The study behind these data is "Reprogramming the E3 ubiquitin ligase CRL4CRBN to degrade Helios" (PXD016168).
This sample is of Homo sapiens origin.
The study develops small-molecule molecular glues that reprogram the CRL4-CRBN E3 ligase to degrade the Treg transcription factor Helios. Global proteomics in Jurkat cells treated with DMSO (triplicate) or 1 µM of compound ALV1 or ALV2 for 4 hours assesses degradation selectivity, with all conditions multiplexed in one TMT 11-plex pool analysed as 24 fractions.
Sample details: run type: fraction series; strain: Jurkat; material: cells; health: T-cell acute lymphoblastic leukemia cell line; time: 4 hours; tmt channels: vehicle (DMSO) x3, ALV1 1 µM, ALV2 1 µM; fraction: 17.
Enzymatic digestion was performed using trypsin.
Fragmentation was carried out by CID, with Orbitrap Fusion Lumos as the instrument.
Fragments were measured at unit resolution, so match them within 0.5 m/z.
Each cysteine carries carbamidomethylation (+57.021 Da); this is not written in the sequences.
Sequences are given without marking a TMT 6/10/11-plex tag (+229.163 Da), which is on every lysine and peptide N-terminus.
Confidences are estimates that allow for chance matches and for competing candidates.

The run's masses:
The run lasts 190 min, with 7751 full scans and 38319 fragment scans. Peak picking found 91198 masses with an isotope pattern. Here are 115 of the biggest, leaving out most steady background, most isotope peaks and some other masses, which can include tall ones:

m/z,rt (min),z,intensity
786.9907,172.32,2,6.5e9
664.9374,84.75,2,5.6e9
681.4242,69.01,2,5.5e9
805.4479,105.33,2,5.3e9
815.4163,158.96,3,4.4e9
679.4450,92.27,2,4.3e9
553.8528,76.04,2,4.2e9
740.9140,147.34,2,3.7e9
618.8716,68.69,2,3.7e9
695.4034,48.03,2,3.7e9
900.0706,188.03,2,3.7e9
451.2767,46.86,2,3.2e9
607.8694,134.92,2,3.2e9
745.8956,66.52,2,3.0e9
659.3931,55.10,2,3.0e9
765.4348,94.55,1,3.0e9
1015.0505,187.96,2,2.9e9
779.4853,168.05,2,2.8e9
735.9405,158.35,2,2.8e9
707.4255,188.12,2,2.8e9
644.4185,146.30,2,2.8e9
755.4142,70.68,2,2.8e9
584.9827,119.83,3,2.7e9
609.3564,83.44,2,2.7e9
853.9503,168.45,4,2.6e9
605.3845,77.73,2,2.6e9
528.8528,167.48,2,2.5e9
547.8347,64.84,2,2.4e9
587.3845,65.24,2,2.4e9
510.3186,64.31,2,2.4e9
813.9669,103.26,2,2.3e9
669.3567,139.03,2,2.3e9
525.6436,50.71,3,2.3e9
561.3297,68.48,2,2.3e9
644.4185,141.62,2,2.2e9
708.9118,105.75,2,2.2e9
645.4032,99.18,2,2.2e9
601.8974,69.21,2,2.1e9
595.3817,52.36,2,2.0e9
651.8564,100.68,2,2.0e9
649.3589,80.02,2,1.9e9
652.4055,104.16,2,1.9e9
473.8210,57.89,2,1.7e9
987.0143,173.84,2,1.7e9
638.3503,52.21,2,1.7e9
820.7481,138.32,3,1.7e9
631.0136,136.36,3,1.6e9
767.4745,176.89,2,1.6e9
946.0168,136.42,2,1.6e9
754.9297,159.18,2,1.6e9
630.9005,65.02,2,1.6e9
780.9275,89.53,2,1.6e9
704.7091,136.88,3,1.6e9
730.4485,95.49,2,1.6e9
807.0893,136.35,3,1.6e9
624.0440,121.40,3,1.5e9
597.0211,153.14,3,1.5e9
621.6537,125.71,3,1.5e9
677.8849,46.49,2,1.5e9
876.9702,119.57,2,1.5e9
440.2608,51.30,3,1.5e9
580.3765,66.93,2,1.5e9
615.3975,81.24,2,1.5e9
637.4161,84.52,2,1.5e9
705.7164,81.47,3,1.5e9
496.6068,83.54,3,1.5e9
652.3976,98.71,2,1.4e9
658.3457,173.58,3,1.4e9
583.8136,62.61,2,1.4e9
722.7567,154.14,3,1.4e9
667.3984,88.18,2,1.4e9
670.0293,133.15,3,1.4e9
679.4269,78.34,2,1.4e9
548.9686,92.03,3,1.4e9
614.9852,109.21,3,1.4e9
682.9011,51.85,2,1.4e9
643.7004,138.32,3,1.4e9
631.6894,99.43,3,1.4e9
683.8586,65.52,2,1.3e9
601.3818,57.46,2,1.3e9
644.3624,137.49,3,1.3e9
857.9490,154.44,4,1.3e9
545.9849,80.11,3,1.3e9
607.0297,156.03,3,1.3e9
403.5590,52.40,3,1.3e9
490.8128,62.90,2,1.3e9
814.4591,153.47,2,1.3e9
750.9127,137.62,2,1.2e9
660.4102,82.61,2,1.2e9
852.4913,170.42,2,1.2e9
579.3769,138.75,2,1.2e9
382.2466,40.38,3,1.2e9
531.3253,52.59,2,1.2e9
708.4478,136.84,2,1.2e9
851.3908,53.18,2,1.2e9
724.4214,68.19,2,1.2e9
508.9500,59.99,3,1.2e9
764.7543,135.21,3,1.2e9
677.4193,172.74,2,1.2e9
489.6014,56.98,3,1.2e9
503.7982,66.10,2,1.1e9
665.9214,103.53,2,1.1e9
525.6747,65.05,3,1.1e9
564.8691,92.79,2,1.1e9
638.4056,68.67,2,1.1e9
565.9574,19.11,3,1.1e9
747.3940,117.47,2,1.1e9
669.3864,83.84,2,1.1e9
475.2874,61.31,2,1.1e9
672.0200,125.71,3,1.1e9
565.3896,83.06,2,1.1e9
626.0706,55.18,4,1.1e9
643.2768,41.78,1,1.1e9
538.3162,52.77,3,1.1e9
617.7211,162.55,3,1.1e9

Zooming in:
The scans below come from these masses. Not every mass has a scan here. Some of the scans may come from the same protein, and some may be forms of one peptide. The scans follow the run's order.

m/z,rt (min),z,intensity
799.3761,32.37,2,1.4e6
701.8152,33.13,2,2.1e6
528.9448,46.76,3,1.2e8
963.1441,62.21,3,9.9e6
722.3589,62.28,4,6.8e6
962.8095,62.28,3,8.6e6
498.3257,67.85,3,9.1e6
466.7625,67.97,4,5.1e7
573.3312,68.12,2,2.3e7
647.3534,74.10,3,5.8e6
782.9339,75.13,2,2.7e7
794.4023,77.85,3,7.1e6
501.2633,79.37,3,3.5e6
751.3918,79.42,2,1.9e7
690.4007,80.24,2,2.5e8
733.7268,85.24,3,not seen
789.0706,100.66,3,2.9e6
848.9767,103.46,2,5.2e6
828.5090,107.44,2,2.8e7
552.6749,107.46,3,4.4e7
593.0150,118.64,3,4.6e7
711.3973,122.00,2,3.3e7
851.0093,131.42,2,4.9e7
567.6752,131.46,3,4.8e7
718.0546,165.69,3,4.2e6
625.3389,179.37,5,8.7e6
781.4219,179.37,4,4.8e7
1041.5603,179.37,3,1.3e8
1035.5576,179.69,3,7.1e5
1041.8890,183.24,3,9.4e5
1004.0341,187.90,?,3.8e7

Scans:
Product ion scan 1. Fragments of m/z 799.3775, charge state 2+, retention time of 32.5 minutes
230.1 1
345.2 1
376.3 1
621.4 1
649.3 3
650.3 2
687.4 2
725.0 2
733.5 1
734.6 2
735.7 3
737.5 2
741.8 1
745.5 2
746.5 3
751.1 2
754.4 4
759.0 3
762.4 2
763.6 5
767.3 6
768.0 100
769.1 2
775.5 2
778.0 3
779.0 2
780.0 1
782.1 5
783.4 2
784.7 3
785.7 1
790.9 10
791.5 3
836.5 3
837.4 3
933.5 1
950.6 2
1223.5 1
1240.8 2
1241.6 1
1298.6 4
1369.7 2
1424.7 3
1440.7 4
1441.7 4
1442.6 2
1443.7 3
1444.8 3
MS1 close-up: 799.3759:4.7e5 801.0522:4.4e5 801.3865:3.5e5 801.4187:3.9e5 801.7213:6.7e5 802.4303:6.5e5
Likeliest peptide: AGCMIGNSSCGVR - more likely than not, 65%
Peak assignments: b4 = 649.3; a5 = 734.6; y8 = 836.5

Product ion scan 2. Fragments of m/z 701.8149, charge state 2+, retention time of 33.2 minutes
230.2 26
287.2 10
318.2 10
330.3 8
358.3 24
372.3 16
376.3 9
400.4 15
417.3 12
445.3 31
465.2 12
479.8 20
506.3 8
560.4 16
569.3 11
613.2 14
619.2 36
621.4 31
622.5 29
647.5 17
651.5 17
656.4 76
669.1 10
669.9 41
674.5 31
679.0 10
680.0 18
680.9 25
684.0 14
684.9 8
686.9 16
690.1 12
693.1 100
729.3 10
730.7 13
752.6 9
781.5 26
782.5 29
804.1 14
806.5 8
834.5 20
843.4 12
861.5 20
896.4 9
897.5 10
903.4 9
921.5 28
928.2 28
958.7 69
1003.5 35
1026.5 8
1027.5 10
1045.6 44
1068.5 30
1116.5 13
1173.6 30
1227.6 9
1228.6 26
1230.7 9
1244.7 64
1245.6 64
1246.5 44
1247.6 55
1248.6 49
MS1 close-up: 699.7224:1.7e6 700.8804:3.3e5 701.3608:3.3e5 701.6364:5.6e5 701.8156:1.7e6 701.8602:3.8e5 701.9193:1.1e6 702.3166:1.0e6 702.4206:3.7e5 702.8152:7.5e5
Likeliest peptide: GICNCSFCR - almost certain, 99%
Peak assignments: b1 = 287.2; y2-NH3 = 318.2; a2 = 372.3; b2 = 400.4; y3-NH3 = 465.2; b3 = 560.4; y4 = 569.3; b4-H2O = 656.4; b4 = 674.5; prec-H2O 2+ = 693.1; y5 = 729.3; a5 = 806.5; b5 = 834.5; y6 = 843.4; b6-H2O = 903.4; b6 = 921.5; y7 = 1003.5; b7 = 1068.5; y8 = 1116.5; b8 = 1228.6

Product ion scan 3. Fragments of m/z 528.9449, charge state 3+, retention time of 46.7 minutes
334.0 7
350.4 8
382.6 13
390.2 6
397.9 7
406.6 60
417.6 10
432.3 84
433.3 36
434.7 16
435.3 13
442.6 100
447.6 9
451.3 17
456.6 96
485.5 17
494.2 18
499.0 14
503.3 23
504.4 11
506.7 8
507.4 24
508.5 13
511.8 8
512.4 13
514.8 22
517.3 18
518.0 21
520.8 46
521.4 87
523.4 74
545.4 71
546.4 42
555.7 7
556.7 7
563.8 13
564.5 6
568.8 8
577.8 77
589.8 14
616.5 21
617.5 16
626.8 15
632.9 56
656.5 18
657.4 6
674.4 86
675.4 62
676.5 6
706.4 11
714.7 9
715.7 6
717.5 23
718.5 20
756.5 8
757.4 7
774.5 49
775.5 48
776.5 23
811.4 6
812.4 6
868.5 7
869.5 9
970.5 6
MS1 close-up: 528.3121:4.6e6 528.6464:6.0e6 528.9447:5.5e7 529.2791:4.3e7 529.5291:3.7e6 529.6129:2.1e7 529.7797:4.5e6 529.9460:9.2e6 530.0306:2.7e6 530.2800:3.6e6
Likeliest peptide: CILTGHELPCR - almost certain, 99%
Peak assignments: b1 = 390.2; y6 2+ = 406.6; y3 = 432.3; y7 2+ = 434.7; b6 2+ = 456.6; y8 2+ = 485.5; b2 = 503.3; b7 2+ = 520.8; prec-H2O 3+ = 523.4; y4 = 545.4; b3 = 616.5; y5 = 674.4; b4 = 717.5; b5-H2O = 756.5; b5 = 774.5; y6 = 811.4; y7 = 868.5

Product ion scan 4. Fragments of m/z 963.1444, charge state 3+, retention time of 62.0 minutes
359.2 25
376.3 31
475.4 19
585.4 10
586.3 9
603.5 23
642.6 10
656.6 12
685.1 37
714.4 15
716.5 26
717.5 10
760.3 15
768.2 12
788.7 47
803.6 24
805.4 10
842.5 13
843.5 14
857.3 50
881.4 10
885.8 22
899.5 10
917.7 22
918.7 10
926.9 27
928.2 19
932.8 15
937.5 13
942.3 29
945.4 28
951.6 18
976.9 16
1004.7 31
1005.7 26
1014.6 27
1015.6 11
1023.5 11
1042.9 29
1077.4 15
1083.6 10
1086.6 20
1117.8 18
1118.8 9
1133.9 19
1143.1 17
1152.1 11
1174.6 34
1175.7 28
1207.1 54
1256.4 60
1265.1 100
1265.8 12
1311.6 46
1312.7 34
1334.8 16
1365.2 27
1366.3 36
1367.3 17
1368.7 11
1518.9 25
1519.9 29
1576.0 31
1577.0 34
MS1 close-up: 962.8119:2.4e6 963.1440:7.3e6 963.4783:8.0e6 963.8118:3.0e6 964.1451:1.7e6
Likeliest peptide: EPEEQTACHGPSGCLSN(deam)SLQVK - highly likely, 85%
Peak assignments: b1 = 359.2; y1 = 376.3; y2 = 475.4; b3 = 585.4; y3 = 603.5; b9 2+ = 656.6; b10 2+ = 685.1; b4 = 714.4; y4 = 716.5; y4 isotope = 717.5; y13 2+ = 788.7; y5 = 803.6; b13 2+ = 805.4; b5 = 842.5; y14 2+ = 857.3; b14 2+ = 885.8; y6 = 918.7; y15 2+ = 937.5; b15 2+ = 942.3; y7 = 1005.7; b7 = 1014.6; b7 isotope = 1015.6; y17 2+ = 1023.5; b18 2+ = 1086.6; y8 = 1118.8; b19 2+ or y19-H2O 2+ = 1143.1; y19 2+ = 1152.1; b8 = 1174.6; b8 isotope = 1175.7; b20 2+ = 1207.1; b21 2+ or y21-H2O 2+ = 1256.4; y21 2+ = 1265.1; b9 = 1311.6; b9 isotope = 1312.7; b10 = 1368.7; y12 = 1519.9; y13 = 1577.0

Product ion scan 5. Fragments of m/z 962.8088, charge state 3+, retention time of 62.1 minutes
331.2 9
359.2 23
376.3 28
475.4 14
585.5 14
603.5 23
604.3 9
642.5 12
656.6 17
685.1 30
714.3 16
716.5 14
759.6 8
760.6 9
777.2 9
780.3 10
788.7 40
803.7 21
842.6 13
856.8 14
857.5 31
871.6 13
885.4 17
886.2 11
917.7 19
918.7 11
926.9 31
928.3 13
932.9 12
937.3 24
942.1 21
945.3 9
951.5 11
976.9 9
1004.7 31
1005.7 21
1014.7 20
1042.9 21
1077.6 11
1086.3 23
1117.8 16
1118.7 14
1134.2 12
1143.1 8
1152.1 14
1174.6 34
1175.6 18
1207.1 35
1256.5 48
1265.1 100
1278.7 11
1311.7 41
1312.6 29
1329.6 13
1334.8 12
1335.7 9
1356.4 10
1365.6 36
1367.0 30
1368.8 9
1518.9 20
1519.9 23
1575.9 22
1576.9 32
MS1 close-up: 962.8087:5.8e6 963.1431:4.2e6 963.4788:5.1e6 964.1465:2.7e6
Relative to scan 4, the neutral mass is about 1.01 Da lighter. The peaks in common include that scan's b18 2+, y1, y2, y3, y4, y5, y13 2+ and y15 2+.
Likeliest peptide: EPEEQTACHGPSGCLSNSLQVK - almost certain, 99%
Peak assignments: a1 = 331.2; b1 = 359.2; y1 = 376.3; y2 = 475.4; y3-H2O or b3 = 585.5; y3 = 603.5; y3 isotope = 604.3; b9 2+ = 656.6; b10 2+ = 685.1; b4 = 714.3; y4 = 716.5; b12 2+ = 777.2; y13 2+ = 788.7; y5 = 803.7; b5 = 842.6; b14 2+ = 885.4; y6 = 917.7; y6 isotope = 918.7; b15-H2O 2+ = 932.9; y15 2+ = 937.3; b15 2+ = 942.1; y7 = 1004.7; y7 isotope = 1005.7; b18 2+ = 1086.3; y8 = 1117.8; y8 isotope = 1118.7; b8 = 1174.6; b8 isotope = 1175.6; b21 2+ = 1256.5; b9 = 1311.7; b9 isotope = 1312.6; y10 = 1334.8; y10 isotope = 1335.7; b10 = 1368.8; y12 = 1518.9; y12 isotope = 1519.9; y13 = 1575.9

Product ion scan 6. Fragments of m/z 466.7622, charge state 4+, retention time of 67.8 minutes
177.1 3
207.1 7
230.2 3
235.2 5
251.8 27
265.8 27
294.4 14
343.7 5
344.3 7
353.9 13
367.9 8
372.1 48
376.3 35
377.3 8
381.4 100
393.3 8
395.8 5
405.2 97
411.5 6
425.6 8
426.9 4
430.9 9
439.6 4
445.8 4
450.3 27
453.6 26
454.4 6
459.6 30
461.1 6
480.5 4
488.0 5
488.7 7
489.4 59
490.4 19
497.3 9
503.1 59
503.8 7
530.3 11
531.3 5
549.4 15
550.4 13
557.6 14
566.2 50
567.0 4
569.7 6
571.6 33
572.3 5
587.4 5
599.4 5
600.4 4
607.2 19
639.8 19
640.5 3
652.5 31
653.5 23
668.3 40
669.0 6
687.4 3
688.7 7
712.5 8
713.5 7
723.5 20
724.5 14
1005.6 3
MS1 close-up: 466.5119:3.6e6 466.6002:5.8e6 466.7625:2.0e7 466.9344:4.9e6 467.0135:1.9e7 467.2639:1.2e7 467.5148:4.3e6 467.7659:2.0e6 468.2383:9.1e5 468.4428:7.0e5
Likeliest peptide: YHGFGNVHAYLK - almost certain, 99%
Peak assignments: b2 2+ = 265.8; b3 2+ = 294.4; b4 2+ = 367.9; y1 = 376.3; y1 isotope = 377.3; b8 3+ = 381.4; b1 = 393.3; b9 3+ = 405.2; y5 2+ = 430.9; b10 3+ = 459.6; y6 2+ = 480.5; y2 = 489.4; y2 isotope = 490.4; b11 3+ = 497.3; b7 2+ = 503.1; b2 = 530.3; b2 isotope = 531.3; y8 2+ = 566.2; b8 2+ = 571.6; b3 = 587.4; b9 2+ = 607.2; y9 2+ = 639.8; y3 = 652.5; y10 2+ = 668.3; y4 = 723.5

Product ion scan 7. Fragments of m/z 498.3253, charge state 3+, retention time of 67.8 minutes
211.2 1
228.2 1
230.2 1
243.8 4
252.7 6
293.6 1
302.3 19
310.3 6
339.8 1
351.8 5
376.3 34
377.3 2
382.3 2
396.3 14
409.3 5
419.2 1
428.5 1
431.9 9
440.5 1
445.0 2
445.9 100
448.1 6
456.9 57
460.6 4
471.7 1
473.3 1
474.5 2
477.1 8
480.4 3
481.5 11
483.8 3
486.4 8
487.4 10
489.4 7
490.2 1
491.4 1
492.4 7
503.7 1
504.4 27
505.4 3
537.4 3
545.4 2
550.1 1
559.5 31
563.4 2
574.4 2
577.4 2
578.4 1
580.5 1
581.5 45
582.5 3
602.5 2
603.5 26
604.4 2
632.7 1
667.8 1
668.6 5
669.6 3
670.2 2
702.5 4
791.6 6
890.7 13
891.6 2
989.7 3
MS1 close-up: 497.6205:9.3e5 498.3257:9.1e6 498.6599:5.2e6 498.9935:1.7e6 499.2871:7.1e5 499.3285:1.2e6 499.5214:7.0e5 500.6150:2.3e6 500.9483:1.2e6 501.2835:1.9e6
Likeliest peptide: HTIPLVVQK - almost certain, 99%
Peak assignments: y2 2+ = 252.7; y3 2+ = 302.3; y4 2+ = 351.8; y1 = 376.3; y1 isotope = 377.3; b5 2+ = 396.3; b6 2+ = 445.9; y6 2+ = 456.9; y2-H2O or b7-H2O 2+ = 486.4; y2-NH3 = 487.4; y2 = 504.4; y2 isotope = 505.4; b8 2+ = 559.5; b3-H2O = 563.4; b3 = 581.5; b3 isotope = 582.5; y3 = 603.5; y3 isotope = 604.4; y4 = 702.5; b5 = 791.6; b6 = 890.7; b6 isotope = 891.6; b7 = 989.7

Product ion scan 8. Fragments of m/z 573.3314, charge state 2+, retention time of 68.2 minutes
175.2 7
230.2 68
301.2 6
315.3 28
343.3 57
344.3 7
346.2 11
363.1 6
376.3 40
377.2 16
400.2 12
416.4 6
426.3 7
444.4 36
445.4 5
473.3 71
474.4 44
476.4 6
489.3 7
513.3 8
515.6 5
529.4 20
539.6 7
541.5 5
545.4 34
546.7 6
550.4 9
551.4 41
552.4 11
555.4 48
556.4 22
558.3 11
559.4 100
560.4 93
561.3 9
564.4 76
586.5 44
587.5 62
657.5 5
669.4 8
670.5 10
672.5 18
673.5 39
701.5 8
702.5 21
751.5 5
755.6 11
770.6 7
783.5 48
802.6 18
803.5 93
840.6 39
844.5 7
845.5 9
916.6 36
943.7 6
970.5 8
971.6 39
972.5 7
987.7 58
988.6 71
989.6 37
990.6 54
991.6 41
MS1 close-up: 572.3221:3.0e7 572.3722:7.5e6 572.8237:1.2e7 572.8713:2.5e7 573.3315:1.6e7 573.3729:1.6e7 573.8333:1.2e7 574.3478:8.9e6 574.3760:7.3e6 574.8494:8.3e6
Likeliest peptide: LTEPLGMR - highly likely, 95%
Peak assignments: y1 = 175.2; a1 = 315.3; b1 = 343.3; y3-NH3 = 346.2; y3 = 363.1; a2 = 416.4; b2-H2O = 426.3; b2 = 444.4; b2 isotope = 445.4; y4 = 476.4; a3 = 545.4; b3-H2O = 555.4; prec-H2O 2+ = 564.4; b4 = 670.5; y6 = 702.5; b5 = 783.5; y7 = 803.5; b6 = 840.6; a7 = 943.7; b7 = 971.6; b7 isotope = 972.5

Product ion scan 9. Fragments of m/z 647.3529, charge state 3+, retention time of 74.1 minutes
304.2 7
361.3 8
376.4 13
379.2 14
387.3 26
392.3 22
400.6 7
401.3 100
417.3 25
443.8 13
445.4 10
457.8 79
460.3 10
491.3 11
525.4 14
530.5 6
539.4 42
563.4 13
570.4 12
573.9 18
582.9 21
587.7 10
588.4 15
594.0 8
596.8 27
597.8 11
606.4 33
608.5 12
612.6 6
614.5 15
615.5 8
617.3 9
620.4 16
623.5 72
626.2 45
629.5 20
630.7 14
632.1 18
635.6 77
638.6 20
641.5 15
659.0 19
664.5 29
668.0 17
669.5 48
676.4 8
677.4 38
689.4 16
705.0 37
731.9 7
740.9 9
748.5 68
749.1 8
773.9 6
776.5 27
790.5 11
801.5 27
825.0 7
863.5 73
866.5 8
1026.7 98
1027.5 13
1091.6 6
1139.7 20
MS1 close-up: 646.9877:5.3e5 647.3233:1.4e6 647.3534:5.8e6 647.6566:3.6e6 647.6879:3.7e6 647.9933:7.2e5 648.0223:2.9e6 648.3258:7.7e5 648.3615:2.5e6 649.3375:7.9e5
Likeliest peptide: LGYTHLYSSTQVSVR - almost certain, 99%
Peak assignments: y3 = 361.3; b5 2+ = 401.3; b6 2+ = 457.8; y4 = 460.3; b7-H2O 2+ = 530.5; b7 2+ = 539.4; b3 = 563.4; y10 2+ or y5-H2O = 570.4; b8-H2O 2+ = 573.9; b8 2+ = 582.9; y5 = 588.4; b9 2+ = 626.2; prec-H2O 3+ = 641.5; b4 = 664.5; b10-H2O 2+ = 668.0; y6 = 689.4; b11-H2O 2+ = 731.9; b11 2+ = 740.9; y7 = 776.5; b12 2+ or y14-H2O 2+ = 790.5; b5 = 801.5; b13-H2O 2+ = 825.0; y8 = 863.5; y9 = 1026.7; y9 isotope = 1027.5; y10 = 1139.7

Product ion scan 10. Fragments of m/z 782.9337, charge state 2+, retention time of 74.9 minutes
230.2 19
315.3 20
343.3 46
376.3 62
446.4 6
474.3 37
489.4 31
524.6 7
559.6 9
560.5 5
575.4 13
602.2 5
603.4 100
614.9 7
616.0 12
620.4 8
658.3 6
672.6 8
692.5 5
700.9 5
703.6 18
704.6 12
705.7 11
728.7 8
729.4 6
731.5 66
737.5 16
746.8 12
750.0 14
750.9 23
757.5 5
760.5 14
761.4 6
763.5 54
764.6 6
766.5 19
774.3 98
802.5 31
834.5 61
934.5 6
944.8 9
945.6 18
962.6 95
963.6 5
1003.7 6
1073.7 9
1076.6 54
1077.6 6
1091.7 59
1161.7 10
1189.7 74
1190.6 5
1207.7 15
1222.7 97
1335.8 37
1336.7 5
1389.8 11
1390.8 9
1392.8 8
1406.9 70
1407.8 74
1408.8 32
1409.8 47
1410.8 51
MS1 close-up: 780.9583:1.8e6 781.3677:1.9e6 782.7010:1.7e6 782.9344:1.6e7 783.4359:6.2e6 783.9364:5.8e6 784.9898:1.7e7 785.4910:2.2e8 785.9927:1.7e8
Likeliest peptide: LMEQACNIK - almost certain, 99%
Peak assignments: a1 = 315.3; b1 = 343.3; y1 = 376.3; a2 = 446.4; b2 = 474.3; y2 = 489.4; a3 = 575.4; b3 or y3 = 603.4; b4 = 731.5; y4 = 763.5; y4 isotope = 764.6; prec-H2O 2+ = 774.3; b5 = 802.5; y5 = 834.5; a6 = 934.5; y6-NH3 or b6-NH3 = 945.6; y6 = 962.6; y6 isotope = 963.6; y7-H2O = 1073.7; b7 = 1076.6; b7 isotope = 1077.6; y7 = 1091.7; a8 = 1161.7; b8 = 1189.7; b8 isotope = 1190.6; y8 = 1222.7

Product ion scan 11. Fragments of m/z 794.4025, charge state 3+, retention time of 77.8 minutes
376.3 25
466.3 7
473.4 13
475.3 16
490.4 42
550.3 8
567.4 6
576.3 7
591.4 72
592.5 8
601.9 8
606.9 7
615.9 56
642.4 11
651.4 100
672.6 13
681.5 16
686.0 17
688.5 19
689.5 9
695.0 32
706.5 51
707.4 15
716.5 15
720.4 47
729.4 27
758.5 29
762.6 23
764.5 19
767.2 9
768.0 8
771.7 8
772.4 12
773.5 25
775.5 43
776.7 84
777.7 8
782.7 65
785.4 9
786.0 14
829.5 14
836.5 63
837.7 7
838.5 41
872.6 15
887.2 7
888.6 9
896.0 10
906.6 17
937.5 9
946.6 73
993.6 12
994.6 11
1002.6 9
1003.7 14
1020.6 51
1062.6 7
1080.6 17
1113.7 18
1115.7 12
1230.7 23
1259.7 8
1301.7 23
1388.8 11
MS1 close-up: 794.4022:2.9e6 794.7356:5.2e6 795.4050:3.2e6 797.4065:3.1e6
Likeliest peptide: SDQM(ox)EPSPLASSLSDTNK - almost certain, 99%
Peak assignments: y1 = 376.3; y2-NH3 = 473.4; y2 = 490.4; y9-H2O 2+ = 567.4; y9 2+ = 576.3; y3 = 591.4; y3 isotope = 592.5; b9-H2O 2+ = 606.9; b9 2+ = 615.9; b10-H2O 2+ = 642.4; b10 2+ = 651.4; y11-H2O 2+ = 672.6; y11 2+ = 681.5; b11-H2O 2+ = 686.0; y4-H2O = 688.5; y4-H2O isotope = 689.5; b11 2+ = 695.0; y4 = 706.5; b12-H2O 2+ = 729.4; y13-H2O 2+ = 764.5; y13 2+ = 773.5; y5-H2O = 775.5; b13-H2O 2+ = 786.0; b5 = 836.5; b15-H2O 2+ = 887.2; y6-H2O = 888.6; b15 2+ = 896.0; y6 = 906.6; b16-H2O 2+ = 937.5; b16 2+ = 946.6; y7 = 993.6; b7-H2O = 1002.6; b17 2+ = 1003.7; b7 = 1020.6; y8-H2O = 1062.6; y8 = 1080.6; b9 = 1230.7; b10 = 1301.7; b11 = 1388.8

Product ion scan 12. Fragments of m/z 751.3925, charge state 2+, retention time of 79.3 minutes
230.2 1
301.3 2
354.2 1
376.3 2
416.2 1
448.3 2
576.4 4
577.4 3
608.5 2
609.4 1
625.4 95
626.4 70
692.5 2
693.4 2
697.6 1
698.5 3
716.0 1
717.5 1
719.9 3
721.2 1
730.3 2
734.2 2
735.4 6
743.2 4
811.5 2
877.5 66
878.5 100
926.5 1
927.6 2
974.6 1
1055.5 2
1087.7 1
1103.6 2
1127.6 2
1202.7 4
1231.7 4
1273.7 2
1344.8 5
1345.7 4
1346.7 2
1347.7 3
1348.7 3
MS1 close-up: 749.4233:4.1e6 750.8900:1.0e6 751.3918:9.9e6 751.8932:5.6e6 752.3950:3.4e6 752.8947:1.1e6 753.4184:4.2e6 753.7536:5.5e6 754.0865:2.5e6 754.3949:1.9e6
Likeliest peptide: AFQWDPQQPR - highly likely, 95%
Peak assignments: b1 = 301.3; b2 = 448.3; b3 = 576.4; y5 = 625.4; b5 = 877.5; a8 = 1202.7

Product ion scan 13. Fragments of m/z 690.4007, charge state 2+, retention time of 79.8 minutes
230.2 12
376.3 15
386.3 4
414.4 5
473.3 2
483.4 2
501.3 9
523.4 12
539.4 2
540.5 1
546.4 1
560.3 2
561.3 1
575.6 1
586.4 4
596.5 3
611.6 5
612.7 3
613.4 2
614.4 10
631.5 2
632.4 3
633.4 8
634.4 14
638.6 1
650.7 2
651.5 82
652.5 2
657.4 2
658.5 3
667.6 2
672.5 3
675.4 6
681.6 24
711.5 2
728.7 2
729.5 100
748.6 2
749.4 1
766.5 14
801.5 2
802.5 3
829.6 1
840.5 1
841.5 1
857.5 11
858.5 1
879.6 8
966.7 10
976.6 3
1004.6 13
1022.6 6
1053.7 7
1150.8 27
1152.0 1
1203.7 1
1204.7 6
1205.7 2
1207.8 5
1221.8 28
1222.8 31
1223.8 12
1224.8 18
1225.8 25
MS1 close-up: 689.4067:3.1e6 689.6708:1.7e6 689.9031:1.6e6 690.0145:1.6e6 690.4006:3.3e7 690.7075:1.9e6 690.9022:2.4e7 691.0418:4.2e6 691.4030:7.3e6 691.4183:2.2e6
Likeliest peptide: PSSLDQFK - almost certain, 99%
Peak assignments: y1 = 376.3; a2 = 386.3; b2 = 414.4; a3 = 473.3; b3-H2O = 483.4; b3 = 501.3; y2 = 523.4; a4 = 586.4; b4-H2O = 596.5; b4 = 614.4; y3-H2O = 633.4; y3-NH3 = 634.4; y3 = 651.5; y3 isotope = 652.5; prec-H2O 2+ = 681.6; b5-H2O = 711.5; b5 = 729.5; y4-H2O = 748.6; y4 = 766.5; b6 = 857.5; b6 isotope = 858.5; y5 = 879.6; y6 = 966.7; a7 = 976.6; b7 = 1004.6; y7 = 1053.7

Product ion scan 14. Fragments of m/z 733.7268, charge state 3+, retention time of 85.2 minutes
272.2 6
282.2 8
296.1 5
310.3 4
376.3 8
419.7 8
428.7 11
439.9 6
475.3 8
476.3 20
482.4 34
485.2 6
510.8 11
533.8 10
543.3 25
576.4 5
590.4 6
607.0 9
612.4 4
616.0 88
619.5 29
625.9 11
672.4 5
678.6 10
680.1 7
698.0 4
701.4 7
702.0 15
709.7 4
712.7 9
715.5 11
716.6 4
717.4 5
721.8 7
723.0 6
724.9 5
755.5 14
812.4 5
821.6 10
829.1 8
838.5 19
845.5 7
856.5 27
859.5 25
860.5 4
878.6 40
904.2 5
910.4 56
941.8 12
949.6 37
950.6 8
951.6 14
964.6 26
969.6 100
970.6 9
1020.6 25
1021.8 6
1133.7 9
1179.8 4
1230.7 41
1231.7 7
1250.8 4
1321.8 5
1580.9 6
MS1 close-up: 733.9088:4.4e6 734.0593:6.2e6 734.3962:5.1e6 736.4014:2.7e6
Likeliest peptide: SPEPDTLPLAAGSDHPLPR - almost certain, 99%
Peak assignments: y2 = 272.2; y5 2+ = 310.3; y8 2+ = 439.9; y9 2+ = 475.3; y4 = 482.4; y10 2+ = 510.8; b8 2+ = 533.8; b3 = 543.3; y12-H2O 2+ = 607.0; y12 2+ = 616.0; y5 = 619.5; b10 2+ = 625.9; y13 2+ = 672.4; y6-NH3 = 717.4; b5 = 755.5; y7 = 821.6; y16 2+ = 829.1; b6-H2O = 838.5; b6 = 856.5; b15 2+ = 859.5; y8 = 878.6; y9 = 949.6; y9 isotope = 950.6; b7-H2O = 951.6; b17 2+ = 964.6; b7 = 969.6; b7 isotope = 970.6; y10 = 1020.6; y10 isotope = 1021.8; y11 = 1133.7; b9 = 1179.8; y12 = 1230.7; y12 isotope = 1231.7; b10 = 1250.8; b11 = 1321.8; b14 = 1580.9

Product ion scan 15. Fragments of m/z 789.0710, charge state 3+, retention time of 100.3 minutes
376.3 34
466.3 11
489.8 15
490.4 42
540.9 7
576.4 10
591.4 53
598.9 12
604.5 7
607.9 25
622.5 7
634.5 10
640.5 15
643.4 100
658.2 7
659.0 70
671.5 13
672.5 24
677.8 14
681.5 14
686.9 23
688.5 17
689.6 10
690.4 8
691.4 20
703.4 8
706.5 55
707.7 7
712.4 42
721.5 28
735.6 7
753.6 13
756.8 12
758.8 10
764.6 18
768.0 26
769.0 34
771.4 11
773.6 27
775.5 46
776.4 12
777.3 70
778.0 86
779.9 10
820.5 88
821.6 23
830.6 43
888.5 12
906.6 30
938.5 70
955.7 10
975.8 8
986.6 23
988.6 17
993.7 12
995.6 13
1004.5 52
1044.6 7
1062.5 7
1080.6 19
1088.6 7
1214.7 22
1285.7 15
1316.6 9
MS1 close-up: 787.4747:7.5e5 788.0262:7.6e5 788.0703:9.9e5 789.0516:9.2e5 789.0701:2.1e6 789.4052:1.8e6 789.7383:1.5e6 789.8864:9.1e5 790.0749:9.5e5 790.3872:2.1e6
Compared with scan 11, this peptide measures about 15.99 Da lighter. Shared peaks include scan 11's y3, y4, y6, y7, y8, y9 2+, y11 2+ and y13 2+. Moved by the same mass, divided by the ion's charge: scan 11's b5 to 820.5, b7 to 1004.5, b9 to 1214.7, b9 2+ to 607.9, b10 to 1285.7.
Likeliest peptide: SDQMEPSPLASSLSDTNK - almost certain, 99%
Peak assignments: y1 = 376.3; y2 = 490.4; y8 2+ = 540.9; y9 2+ = 576.4; y3 = 591.4; b9-H2O 2+ = 598.9; b9 2+ = 607.9; b10-H2O 2+ = 634.5; b10 2+ = 643.4; y11-H2O 2+ = 672.5; y11 2+ = 681.5; b11 2+ = 686.9; y4-H2O = 688.5; y4-H2O isotope = 689.6; b4 = 691.4; y4 = 706.5; y4 isotope = 707.7; b12-H2O 2+ = 721.5; y13-H2O 2+ = 764.6; y13 2+ = 773.6; y5-H2O = 775.5; y5-H2O isotope = 776.4; b13-H2O 2+ = 778.0; b5 = 820.5; b5 isotope = 821.6; b14 2+ = 830.6; y6 = 906.6; b16 2+ = 938.5; b17-H2O 2+ or b7-H2O = 986.6; y7 = 993.7; b17 2+ = 995.6; b7 = 1004.5; y8-H2O = 1062.5; y8 = 1080.6; b9 = 1214.7; b10 = 1285.7

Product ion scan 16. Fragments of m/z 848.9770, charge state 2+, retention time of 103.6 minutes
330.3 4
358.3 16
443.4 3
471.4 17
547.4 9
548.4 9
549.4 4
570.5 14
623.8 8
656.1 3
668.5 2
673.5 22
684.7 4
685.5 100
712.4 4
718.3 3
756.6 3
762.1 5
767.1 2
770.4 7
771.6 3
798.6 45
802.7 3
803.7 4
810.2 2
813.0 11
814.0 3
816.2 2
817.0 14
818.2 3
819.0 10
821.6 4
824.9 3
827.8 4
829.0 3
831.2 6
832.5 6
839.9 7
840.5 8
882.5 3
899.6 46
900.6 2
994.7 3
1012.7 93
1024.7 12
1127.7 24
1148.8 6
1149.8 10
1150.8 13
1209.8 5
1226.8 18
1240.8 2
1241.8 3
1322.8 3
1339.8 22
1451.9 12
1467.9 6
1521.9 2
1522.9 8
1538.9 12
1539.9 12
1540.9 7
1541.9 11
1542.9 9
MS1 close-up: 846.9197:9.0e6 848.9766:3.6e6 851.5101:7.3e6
Likeliest peptide: QLVDIPEGQLEAR - almost certain, 99%
Peak assignments: a1 = 330.3; b1 or y3-NH3 = 358.3; a2 = 443.4; b2 = 471.4; b3 = 570.5; b4-NH3 = 668.5; y6 = 673.5; b4 = 685.5; b5 = 798.6; y8-NH3 = 882.5; y8 = 899.6; y8 isotope = 900.6; y9-H2O = 994.7; y9 = 1012.7; b7 = 1024.7; y10 = 1127.7; y11 = 1226.8; y12 = 1339.8; b11 = 1451.9; b12 = 1522.9

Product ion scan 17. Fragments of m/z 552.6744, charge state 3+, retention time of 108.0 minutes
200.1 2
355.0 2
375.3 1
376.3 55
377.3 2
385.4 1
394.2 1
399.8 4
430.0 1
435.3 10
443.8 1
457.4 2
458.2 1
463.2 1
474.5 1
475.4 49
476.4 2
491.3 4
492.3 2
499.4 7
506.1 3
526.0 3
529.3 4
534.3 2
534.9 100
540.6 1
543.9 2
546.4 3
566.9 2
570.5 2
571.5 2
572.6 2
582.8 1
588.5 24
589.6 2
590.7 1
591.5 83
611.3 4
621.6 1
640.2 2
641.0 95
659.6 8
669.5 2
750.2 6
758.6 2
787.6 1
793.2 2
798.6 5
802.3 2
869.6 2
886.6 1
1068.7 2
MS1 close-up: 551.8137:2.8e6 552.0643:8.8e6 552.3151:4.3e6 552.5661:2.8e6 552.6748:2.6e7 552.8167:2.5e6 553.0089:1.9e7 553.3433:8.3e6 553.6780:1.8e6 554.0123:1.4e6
Likeliest peptide: ATGPLEAQALVK - almost certain, 99%
Peak assignments: y1 = 376.3; y1 isotope = 377.3; b6 2+ = 399.8; b7 2+ = 435.3; y2 = 475.4; y2 isotope = 476.4; b8 2+ = 499.4; b9-H2O 2+ = 526.0; b9 2+ = 534.9; y3-NH3 = 571.5; y3 = 588.5; y3 isotope = 589.6; b10 2+ = 591.5; b11 2+ = 641.0; y4 = 659.6; b6 = 798.6; b7 = 869.6

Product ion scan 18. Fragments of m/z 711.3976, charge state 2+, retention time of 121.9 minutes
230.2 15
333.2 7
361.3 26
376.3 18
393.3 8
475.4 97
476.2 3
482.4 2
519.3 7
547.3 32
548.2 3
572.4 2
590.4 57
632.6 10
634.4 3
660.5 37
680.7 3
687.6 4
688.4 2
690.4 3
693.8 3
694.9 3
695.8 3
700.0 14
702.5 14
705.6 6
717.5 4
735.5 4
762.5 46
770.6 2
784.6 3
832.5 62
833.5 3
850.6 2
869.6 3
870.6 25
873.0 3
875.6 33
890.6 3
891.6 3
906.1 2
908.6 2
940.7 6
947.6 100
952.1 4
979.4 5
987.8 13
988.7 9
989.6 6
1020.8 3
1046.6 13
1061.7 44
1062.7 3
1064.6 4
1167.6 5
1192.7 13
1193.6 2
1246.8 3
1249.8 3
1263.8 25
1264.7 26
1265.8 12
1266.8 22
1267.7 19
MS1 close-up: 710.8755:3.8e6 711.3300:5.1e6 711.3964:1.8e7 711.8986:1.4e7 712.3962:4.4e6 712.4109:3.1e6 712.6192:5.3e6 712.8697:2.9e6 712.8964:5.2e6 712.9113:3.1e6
Likeliest peptide: MWLGDDVK - almost certain, 99%
Peak assignments: a1 = 333.2; b1 = 361.3; y1 = 376.3; y2 = 475.4; y2 isotope = 476.2; a2 = 519.3; b2 = 547.3; b2 isotope = 548.2; y3-H2O = 572.4; y3 = 590.4; b3 = 660.5; prec-H2O 2+ = 702.5; b4 = 717.5; y5 = 762.5; b5 = 832.5; b5 isotope = 833.5; y6 = 875.6; b6 = 947.6; b7 = 1046.6; y7 = 1061.7; y7 isotope = 1062.7

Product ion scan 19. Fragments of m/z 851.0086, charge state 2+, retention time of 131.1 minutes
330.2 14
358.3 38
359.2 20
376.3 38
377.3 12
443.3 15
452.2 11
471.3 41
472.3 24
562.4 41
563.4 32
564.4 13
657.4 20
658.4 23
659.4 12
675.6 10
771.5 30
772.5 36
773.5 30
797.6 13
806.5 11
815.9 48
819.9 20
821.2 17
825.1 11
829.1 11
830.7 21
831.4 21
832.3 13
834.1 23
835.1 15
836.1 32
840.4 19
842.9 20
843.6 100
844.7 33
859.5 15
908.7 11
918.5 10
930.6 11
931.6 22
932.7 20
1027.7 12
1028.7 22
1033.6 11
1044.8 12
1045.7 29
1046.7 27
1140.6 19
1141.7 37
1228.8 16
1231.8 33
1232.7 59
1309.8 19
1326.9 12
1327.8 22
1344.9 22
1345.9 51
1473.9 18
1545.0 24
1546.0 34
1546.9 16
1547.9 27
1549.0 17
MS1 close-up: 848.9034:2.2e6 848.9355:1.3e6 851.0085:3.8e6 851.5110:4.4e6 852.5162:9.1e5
Likeliest peptide: QIWNSPAISVK - almost certain, 99%
Peak assignments: a1 = 330.2; b1 = 358.3; y1 = 376.3; y1 isotope = 377.3; a2 = 443.3; b2 = 471.3; y3 = 562.4; b3 = 657.4; y4-NH3 = 658.4; y4-NH3 isotope = 659.4; y4 = 675.6; b4 = 771.5; y6 = 843.6; y6 isotope = 844.7; y7 = 930.6; y8-NH3 = 1027.7; y8 = 1044.8

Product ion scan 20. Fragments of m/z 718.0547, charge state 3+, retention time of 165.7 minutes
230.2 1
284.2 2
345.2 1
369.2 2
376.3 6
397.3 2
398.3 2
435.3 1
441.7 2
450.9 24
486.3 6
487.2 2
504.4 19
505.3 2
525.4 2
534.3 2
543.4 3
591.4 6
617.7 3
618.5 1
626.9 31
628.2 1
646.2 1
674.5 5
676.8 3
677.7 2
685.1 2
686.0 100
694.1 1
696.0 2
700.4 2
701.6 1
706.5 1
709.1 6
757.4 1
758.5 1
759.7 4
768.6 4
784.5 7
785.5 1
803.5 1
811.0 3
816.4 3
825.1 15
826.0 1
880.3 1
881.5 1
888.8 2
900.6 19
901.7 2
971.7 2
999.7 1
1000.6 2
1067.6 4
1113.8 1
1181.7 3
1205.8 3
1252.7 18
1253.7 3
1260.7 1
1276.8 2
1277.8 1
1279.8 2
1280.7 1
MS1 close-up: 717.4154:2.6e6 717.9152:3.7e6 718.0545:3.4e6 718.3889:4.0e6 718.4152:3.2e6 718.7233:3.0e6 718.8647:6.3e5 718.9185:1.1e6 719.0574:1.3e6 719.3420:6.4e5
Likeliest peptide: YIYDPWNAPEGIQK - almost certain, 99%
Peak assignments: y1 = 376.3; y6 2+ = 450.9; y2 = 504.4; y2 isotope = 505.3; y8 2+ = 543.4; b7 2+ = 591.4; b8 2+ = 626.9; y4 = 674.5; y10 2+ = 685.1; b11 2+ = 768.6; b4 = 784.5; b4 isotope = 785.5; b12 2+ = 825.1; y6 = 900.6; y6 isotope = 901.7; y7 = 971.7; b6 = 1067.6; b7 = 1181.7; b8 = 1252.7

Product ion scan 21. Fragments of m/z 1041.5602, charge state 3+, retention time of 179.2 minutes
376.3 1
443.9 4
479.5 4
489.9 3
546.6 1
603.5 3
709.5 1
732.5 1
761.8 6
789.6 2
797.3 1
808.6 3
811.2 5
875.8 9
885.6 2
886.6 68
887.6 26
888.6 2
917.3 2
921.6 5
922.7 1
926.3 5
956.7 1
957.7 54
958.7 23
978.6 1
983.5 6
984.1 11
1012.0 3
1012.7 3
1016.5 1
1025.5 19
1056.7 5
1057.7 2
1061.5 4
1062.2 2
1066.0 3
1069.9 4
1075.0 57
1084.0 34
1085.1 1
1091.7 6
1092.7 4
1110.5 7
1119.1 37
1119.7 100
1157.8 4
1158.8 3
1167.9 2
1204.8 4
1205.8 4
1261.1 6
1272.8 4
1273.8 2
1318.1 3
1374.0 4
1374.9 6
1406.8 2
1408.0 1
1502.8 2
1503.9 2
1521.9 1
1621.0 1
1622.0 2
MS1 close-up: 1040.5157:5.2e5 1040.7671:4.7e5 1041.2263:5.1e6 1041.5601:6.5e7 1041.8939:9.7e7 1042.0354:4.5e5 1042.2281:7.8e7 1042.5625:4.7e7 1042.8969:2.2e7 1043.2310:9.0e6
Likeliest peptide: HNVEVLGILSDDVETDTVAPGENLK - almost certain, 99%
Peak assignments: y6 2+ = 443.9; y7 2+ = 479.5; b7 2+ = 489.9; y3 = 603.5; b4 = 709.5; y4 = 732.5; b12 2+ = 761.8; y5 = 789.6; b5 = 808.6; b13 2+ = 811.2; b14 2+ = 875.8; y6 = 886.6; y6 isotope = 887.6; b6 = 921.6; b6 isotope = 922.7; b15 2+ = 926.3; y7 = 957.7; y7 isotope = 958.7; b7 = 978.6; b16 2+ = 983.5; b17-H2O 2+ or b17-NH3 2+ = 1025.5; y8 = 1056.7; y8 isotope = 1057.7; b18-H2O 2+ or b18-NH3 2+ = 1075.0; b18 2+ = 1084.0; b8 = 1091.7; b19 2+ = 1119.1; y9 = 1157.8; y9 isotope = 1158.8; b9 = 1204.8; b9 isotope = 1205.8; y10 = 1272.8; y11 = 1374.0; y12 = 1502.8; b12 = 1521.9; b13 = 1621.0

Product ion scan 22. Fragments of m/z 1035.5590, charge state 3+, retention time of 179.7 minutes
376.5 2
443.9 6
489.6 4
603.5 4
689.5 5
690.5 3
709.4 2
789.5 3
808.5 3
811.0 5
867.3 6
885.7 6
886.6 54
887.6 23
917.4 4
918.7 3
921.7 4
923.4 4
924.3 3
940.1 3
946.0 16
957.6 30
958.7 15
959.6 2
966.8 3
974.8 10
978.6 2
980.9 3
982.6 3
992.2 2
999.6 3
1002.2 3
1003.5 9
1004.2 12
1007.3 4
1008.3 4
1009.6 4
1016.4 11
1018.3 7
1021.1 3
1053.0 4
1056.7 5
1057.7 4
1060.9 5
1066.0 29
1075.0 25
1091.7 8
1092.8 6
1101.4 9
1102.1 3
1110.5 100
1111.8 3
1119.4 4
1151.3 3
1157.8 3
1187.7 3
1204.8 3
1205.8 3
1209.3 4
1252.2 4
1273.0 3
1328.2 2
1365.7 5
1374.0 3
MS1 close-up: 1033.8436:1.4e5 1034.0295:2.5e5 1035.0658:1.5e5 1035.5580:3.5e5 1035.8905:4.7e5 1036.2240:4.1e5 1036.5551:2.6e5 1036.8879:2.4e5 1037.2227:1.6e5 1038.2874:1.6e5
Likeliest peptide: HNVEVLGILSDDVET(-h2o)DTVAPGENLK - less likely, 20%; alternatively HNVEVLGILSDDVE(-h2o)TDTVAPGENLK - less likely, 20%; alternatively HNVEVLGILSD(-h2o)DVETDTVAPGENLK - less likely, 15%; alternatively HNVEVLGILSDD(-h2o)VETDTVAPGENLK - less likely, 15%
Peak assignments for the leading candidate: y1 = 376.5; y3 = 603.5; b4 = 709.4; y5 = 789.5; b5 = 808.5; b13 2+ = 811.0; y6 = 886.6; y6 isotope = 887.6; b6 = 921.7; y7 = 957.6; y7 isotope = 958.7; b16 2+ = 974.8; b7 = 978.6; b17-H2O 2+ = 1016.4; y8 = 1056.7; y8 isotope = 1057.7; b18-H2O 2+ or b18-NH3 2+ = 1066.0; b18 2+ = 1075.0; b8 = 1091.7; b19-H2O 2+ = 1101.4; b19 2+ = 1110.5; y9 = 1157.8; b9 = 1204.8; b9 isotope = 1205.8

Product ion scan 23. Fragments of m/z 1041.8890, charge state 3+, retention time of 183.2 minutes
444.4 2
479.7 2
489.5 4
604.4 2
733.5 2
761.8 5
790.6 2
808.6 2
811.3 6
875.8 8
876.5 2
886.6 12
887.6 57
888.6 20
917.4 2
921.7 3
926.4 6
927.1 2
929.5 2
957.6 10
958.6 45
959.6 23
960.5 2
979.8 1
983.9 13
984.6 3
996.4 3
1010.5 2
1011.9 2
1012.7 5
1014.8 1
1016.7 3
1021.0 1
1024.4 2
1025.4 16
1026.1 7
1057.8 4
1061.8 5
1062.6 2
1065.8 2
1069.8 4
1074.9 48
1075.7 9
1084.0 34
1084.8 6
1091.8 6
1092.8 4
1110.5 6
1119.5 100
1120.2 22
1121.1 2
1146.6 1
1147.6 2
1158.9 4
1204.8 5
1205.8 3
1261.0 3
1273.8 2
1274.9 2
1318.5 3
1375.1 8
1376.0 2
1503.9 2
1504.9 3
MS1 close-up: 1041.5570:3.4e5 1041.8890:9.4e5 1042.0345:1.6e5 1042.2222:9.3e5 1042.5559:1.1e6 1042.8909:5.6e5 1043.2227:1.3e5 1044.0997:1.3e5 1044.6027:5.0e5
Relative to scan 21, the neutral mass is about 0.99 Da heavier. The peaks in common include scan 21's b12 2+, b13 2+, b14 2+, b15 2+, b16 2+, b18 2+, b19 2+ and y6 2+.
Likeliest peptide: HNVEVLGILSDDVETDTVAPGEN(deam)LK - almost certain, 98%
Peak assignments: y6 2+ = 444.4; y2 = 489.5; b12 2+ = 761.8; b5 = 808.6; b13 2+ = 811.3; b14 2+ = 875.8; y6 = 887.6; y6 isotope = 888.6; b6 = 921.7; b15 2+ = 926.4; y7 = 958.6; y7 isotope = 959.6; b16 2+ = 983.9; b17-H2O 2+ = 1025.4; y8 = 1057.8; b18-H2O 2+ = 1074.9; b18 2+ = 1084.0; b8 = 1091.8; b8 isotope = 1092.8; b19 2+ = 1119.5; b9 = 1204.8; b9 isotope = 1205.8; b22 2+ = 1261.0; b23 2+ = 1318.5; b24 2+ = 1375.1; b12-NH3 = 1504.9

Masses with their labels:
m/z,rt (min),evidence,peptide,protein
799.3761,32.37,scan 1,AGCMIGNSSCGVR (uncertain),"GNE, if the peptide is right"
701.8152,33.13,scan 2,GICNCSFCR,CDCA7
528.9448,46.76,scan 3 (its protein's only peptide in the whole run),CILTGHELPCR,SURF2 (rests on one peptide)
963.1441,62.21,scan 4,EPEEQTACHGPSGCLSN(deam)SLQVK,CCDC14
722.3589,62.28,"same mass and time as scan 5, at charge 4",EPEEQTACHGPSGCLSNSLQVK,CCDC14
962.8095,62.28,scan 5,EPEEQTACHGPSGCLSNSLQVK,CCDC14
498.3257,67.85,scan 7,HTIPLVVQK,CCDC14
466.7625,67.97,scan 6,YHGFGNVHAYLK,CDCA7
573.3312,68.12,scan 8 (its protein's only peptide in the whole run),LTEPLGMR,DHX35 (rests on one peptide)
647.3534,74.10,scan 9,LGYTHLYSSTQVSVR,DDOST
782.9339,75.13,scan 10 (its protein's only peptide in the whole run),LMEQACNIK,RABGAP1L (or a close relative) (rests on one peptide)
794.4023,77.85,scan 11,SDQM(ox)EPSPLASSLSDTNK,NCOA2
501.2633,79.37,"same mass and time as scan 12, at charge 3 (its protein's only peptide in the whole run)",AFQWDPQQPR,WRAP73 (rests on one peptide)
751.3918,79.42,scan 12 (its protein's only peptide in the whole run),AFQWDPQQPR,WRAP73 (rests on one peptide)
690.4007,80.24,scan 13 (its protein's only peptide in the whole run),PSSLDQFK,ELMO1 (rests on one peptide)
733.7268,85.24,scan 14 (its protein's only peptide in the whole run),SPEPDTLPLAAGSDHPLPR,FBXL19 (rests on one peptide)
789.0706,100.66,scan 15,SDQMEPSPLASSLSDTNK,NCOA2
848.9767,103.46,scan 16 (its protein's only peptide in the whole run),QLVDIPEGQLEAR,QSOX1 (rests on one peptide)
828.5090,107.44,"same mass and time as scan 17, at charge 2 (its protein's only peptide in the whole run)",ATGPLEAQALVK,TMED8 (rests on one peptide)
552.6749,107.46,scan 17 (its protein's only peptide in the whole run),ATGPLEAQALVK,TMED8 (rests on one peptide)
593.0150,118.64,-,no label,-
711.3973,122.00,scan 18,MWLGDDVK,GNE
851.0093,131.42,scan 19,QIWNSPAISVK,RIOX2
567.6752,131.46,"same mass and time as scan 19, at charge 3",QIWNSPAISVK,RIOX2
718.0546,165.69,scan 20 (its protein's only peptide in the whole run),YIYDPWNAPEGIQK,CRY1 (rests on one peptide)
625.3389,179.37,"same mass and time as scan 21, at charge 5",HNVEVLGILSDDVETDTVAPGENLK,GSPT1
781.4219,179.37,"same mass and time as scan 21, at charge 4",HNVEVLGILSDDVETDTVAPGENLK,GSPT1
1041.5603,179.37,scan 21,HNVEVLGILSDDVETDTVAPGENLK,GSPT1
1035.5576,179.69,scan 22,HNVEVLGILSDDVET(-h2o)DTVAPGENLK (only a guess),"GSPT1, if the peptide is right"
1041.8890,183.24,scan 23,HNVEVLGILSDDVETDTVAPGEN(deam)LK,GSPT1
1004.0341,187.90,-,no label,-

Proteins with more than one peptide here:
- Scans 2 and 6: 2 peptides of Cell division cycle-associated protein 7 (CDCA7, Q9BWT1). These scans cover residues 325-333 and 350-361 of its 371 residues.
- Scans 4, 5 and 7: 2 peptides of Coiled-coil domain-containing protein 14 (CCDC14, Q49A88). These scans cover residues 155-163 and 873-894 of its 953 residues.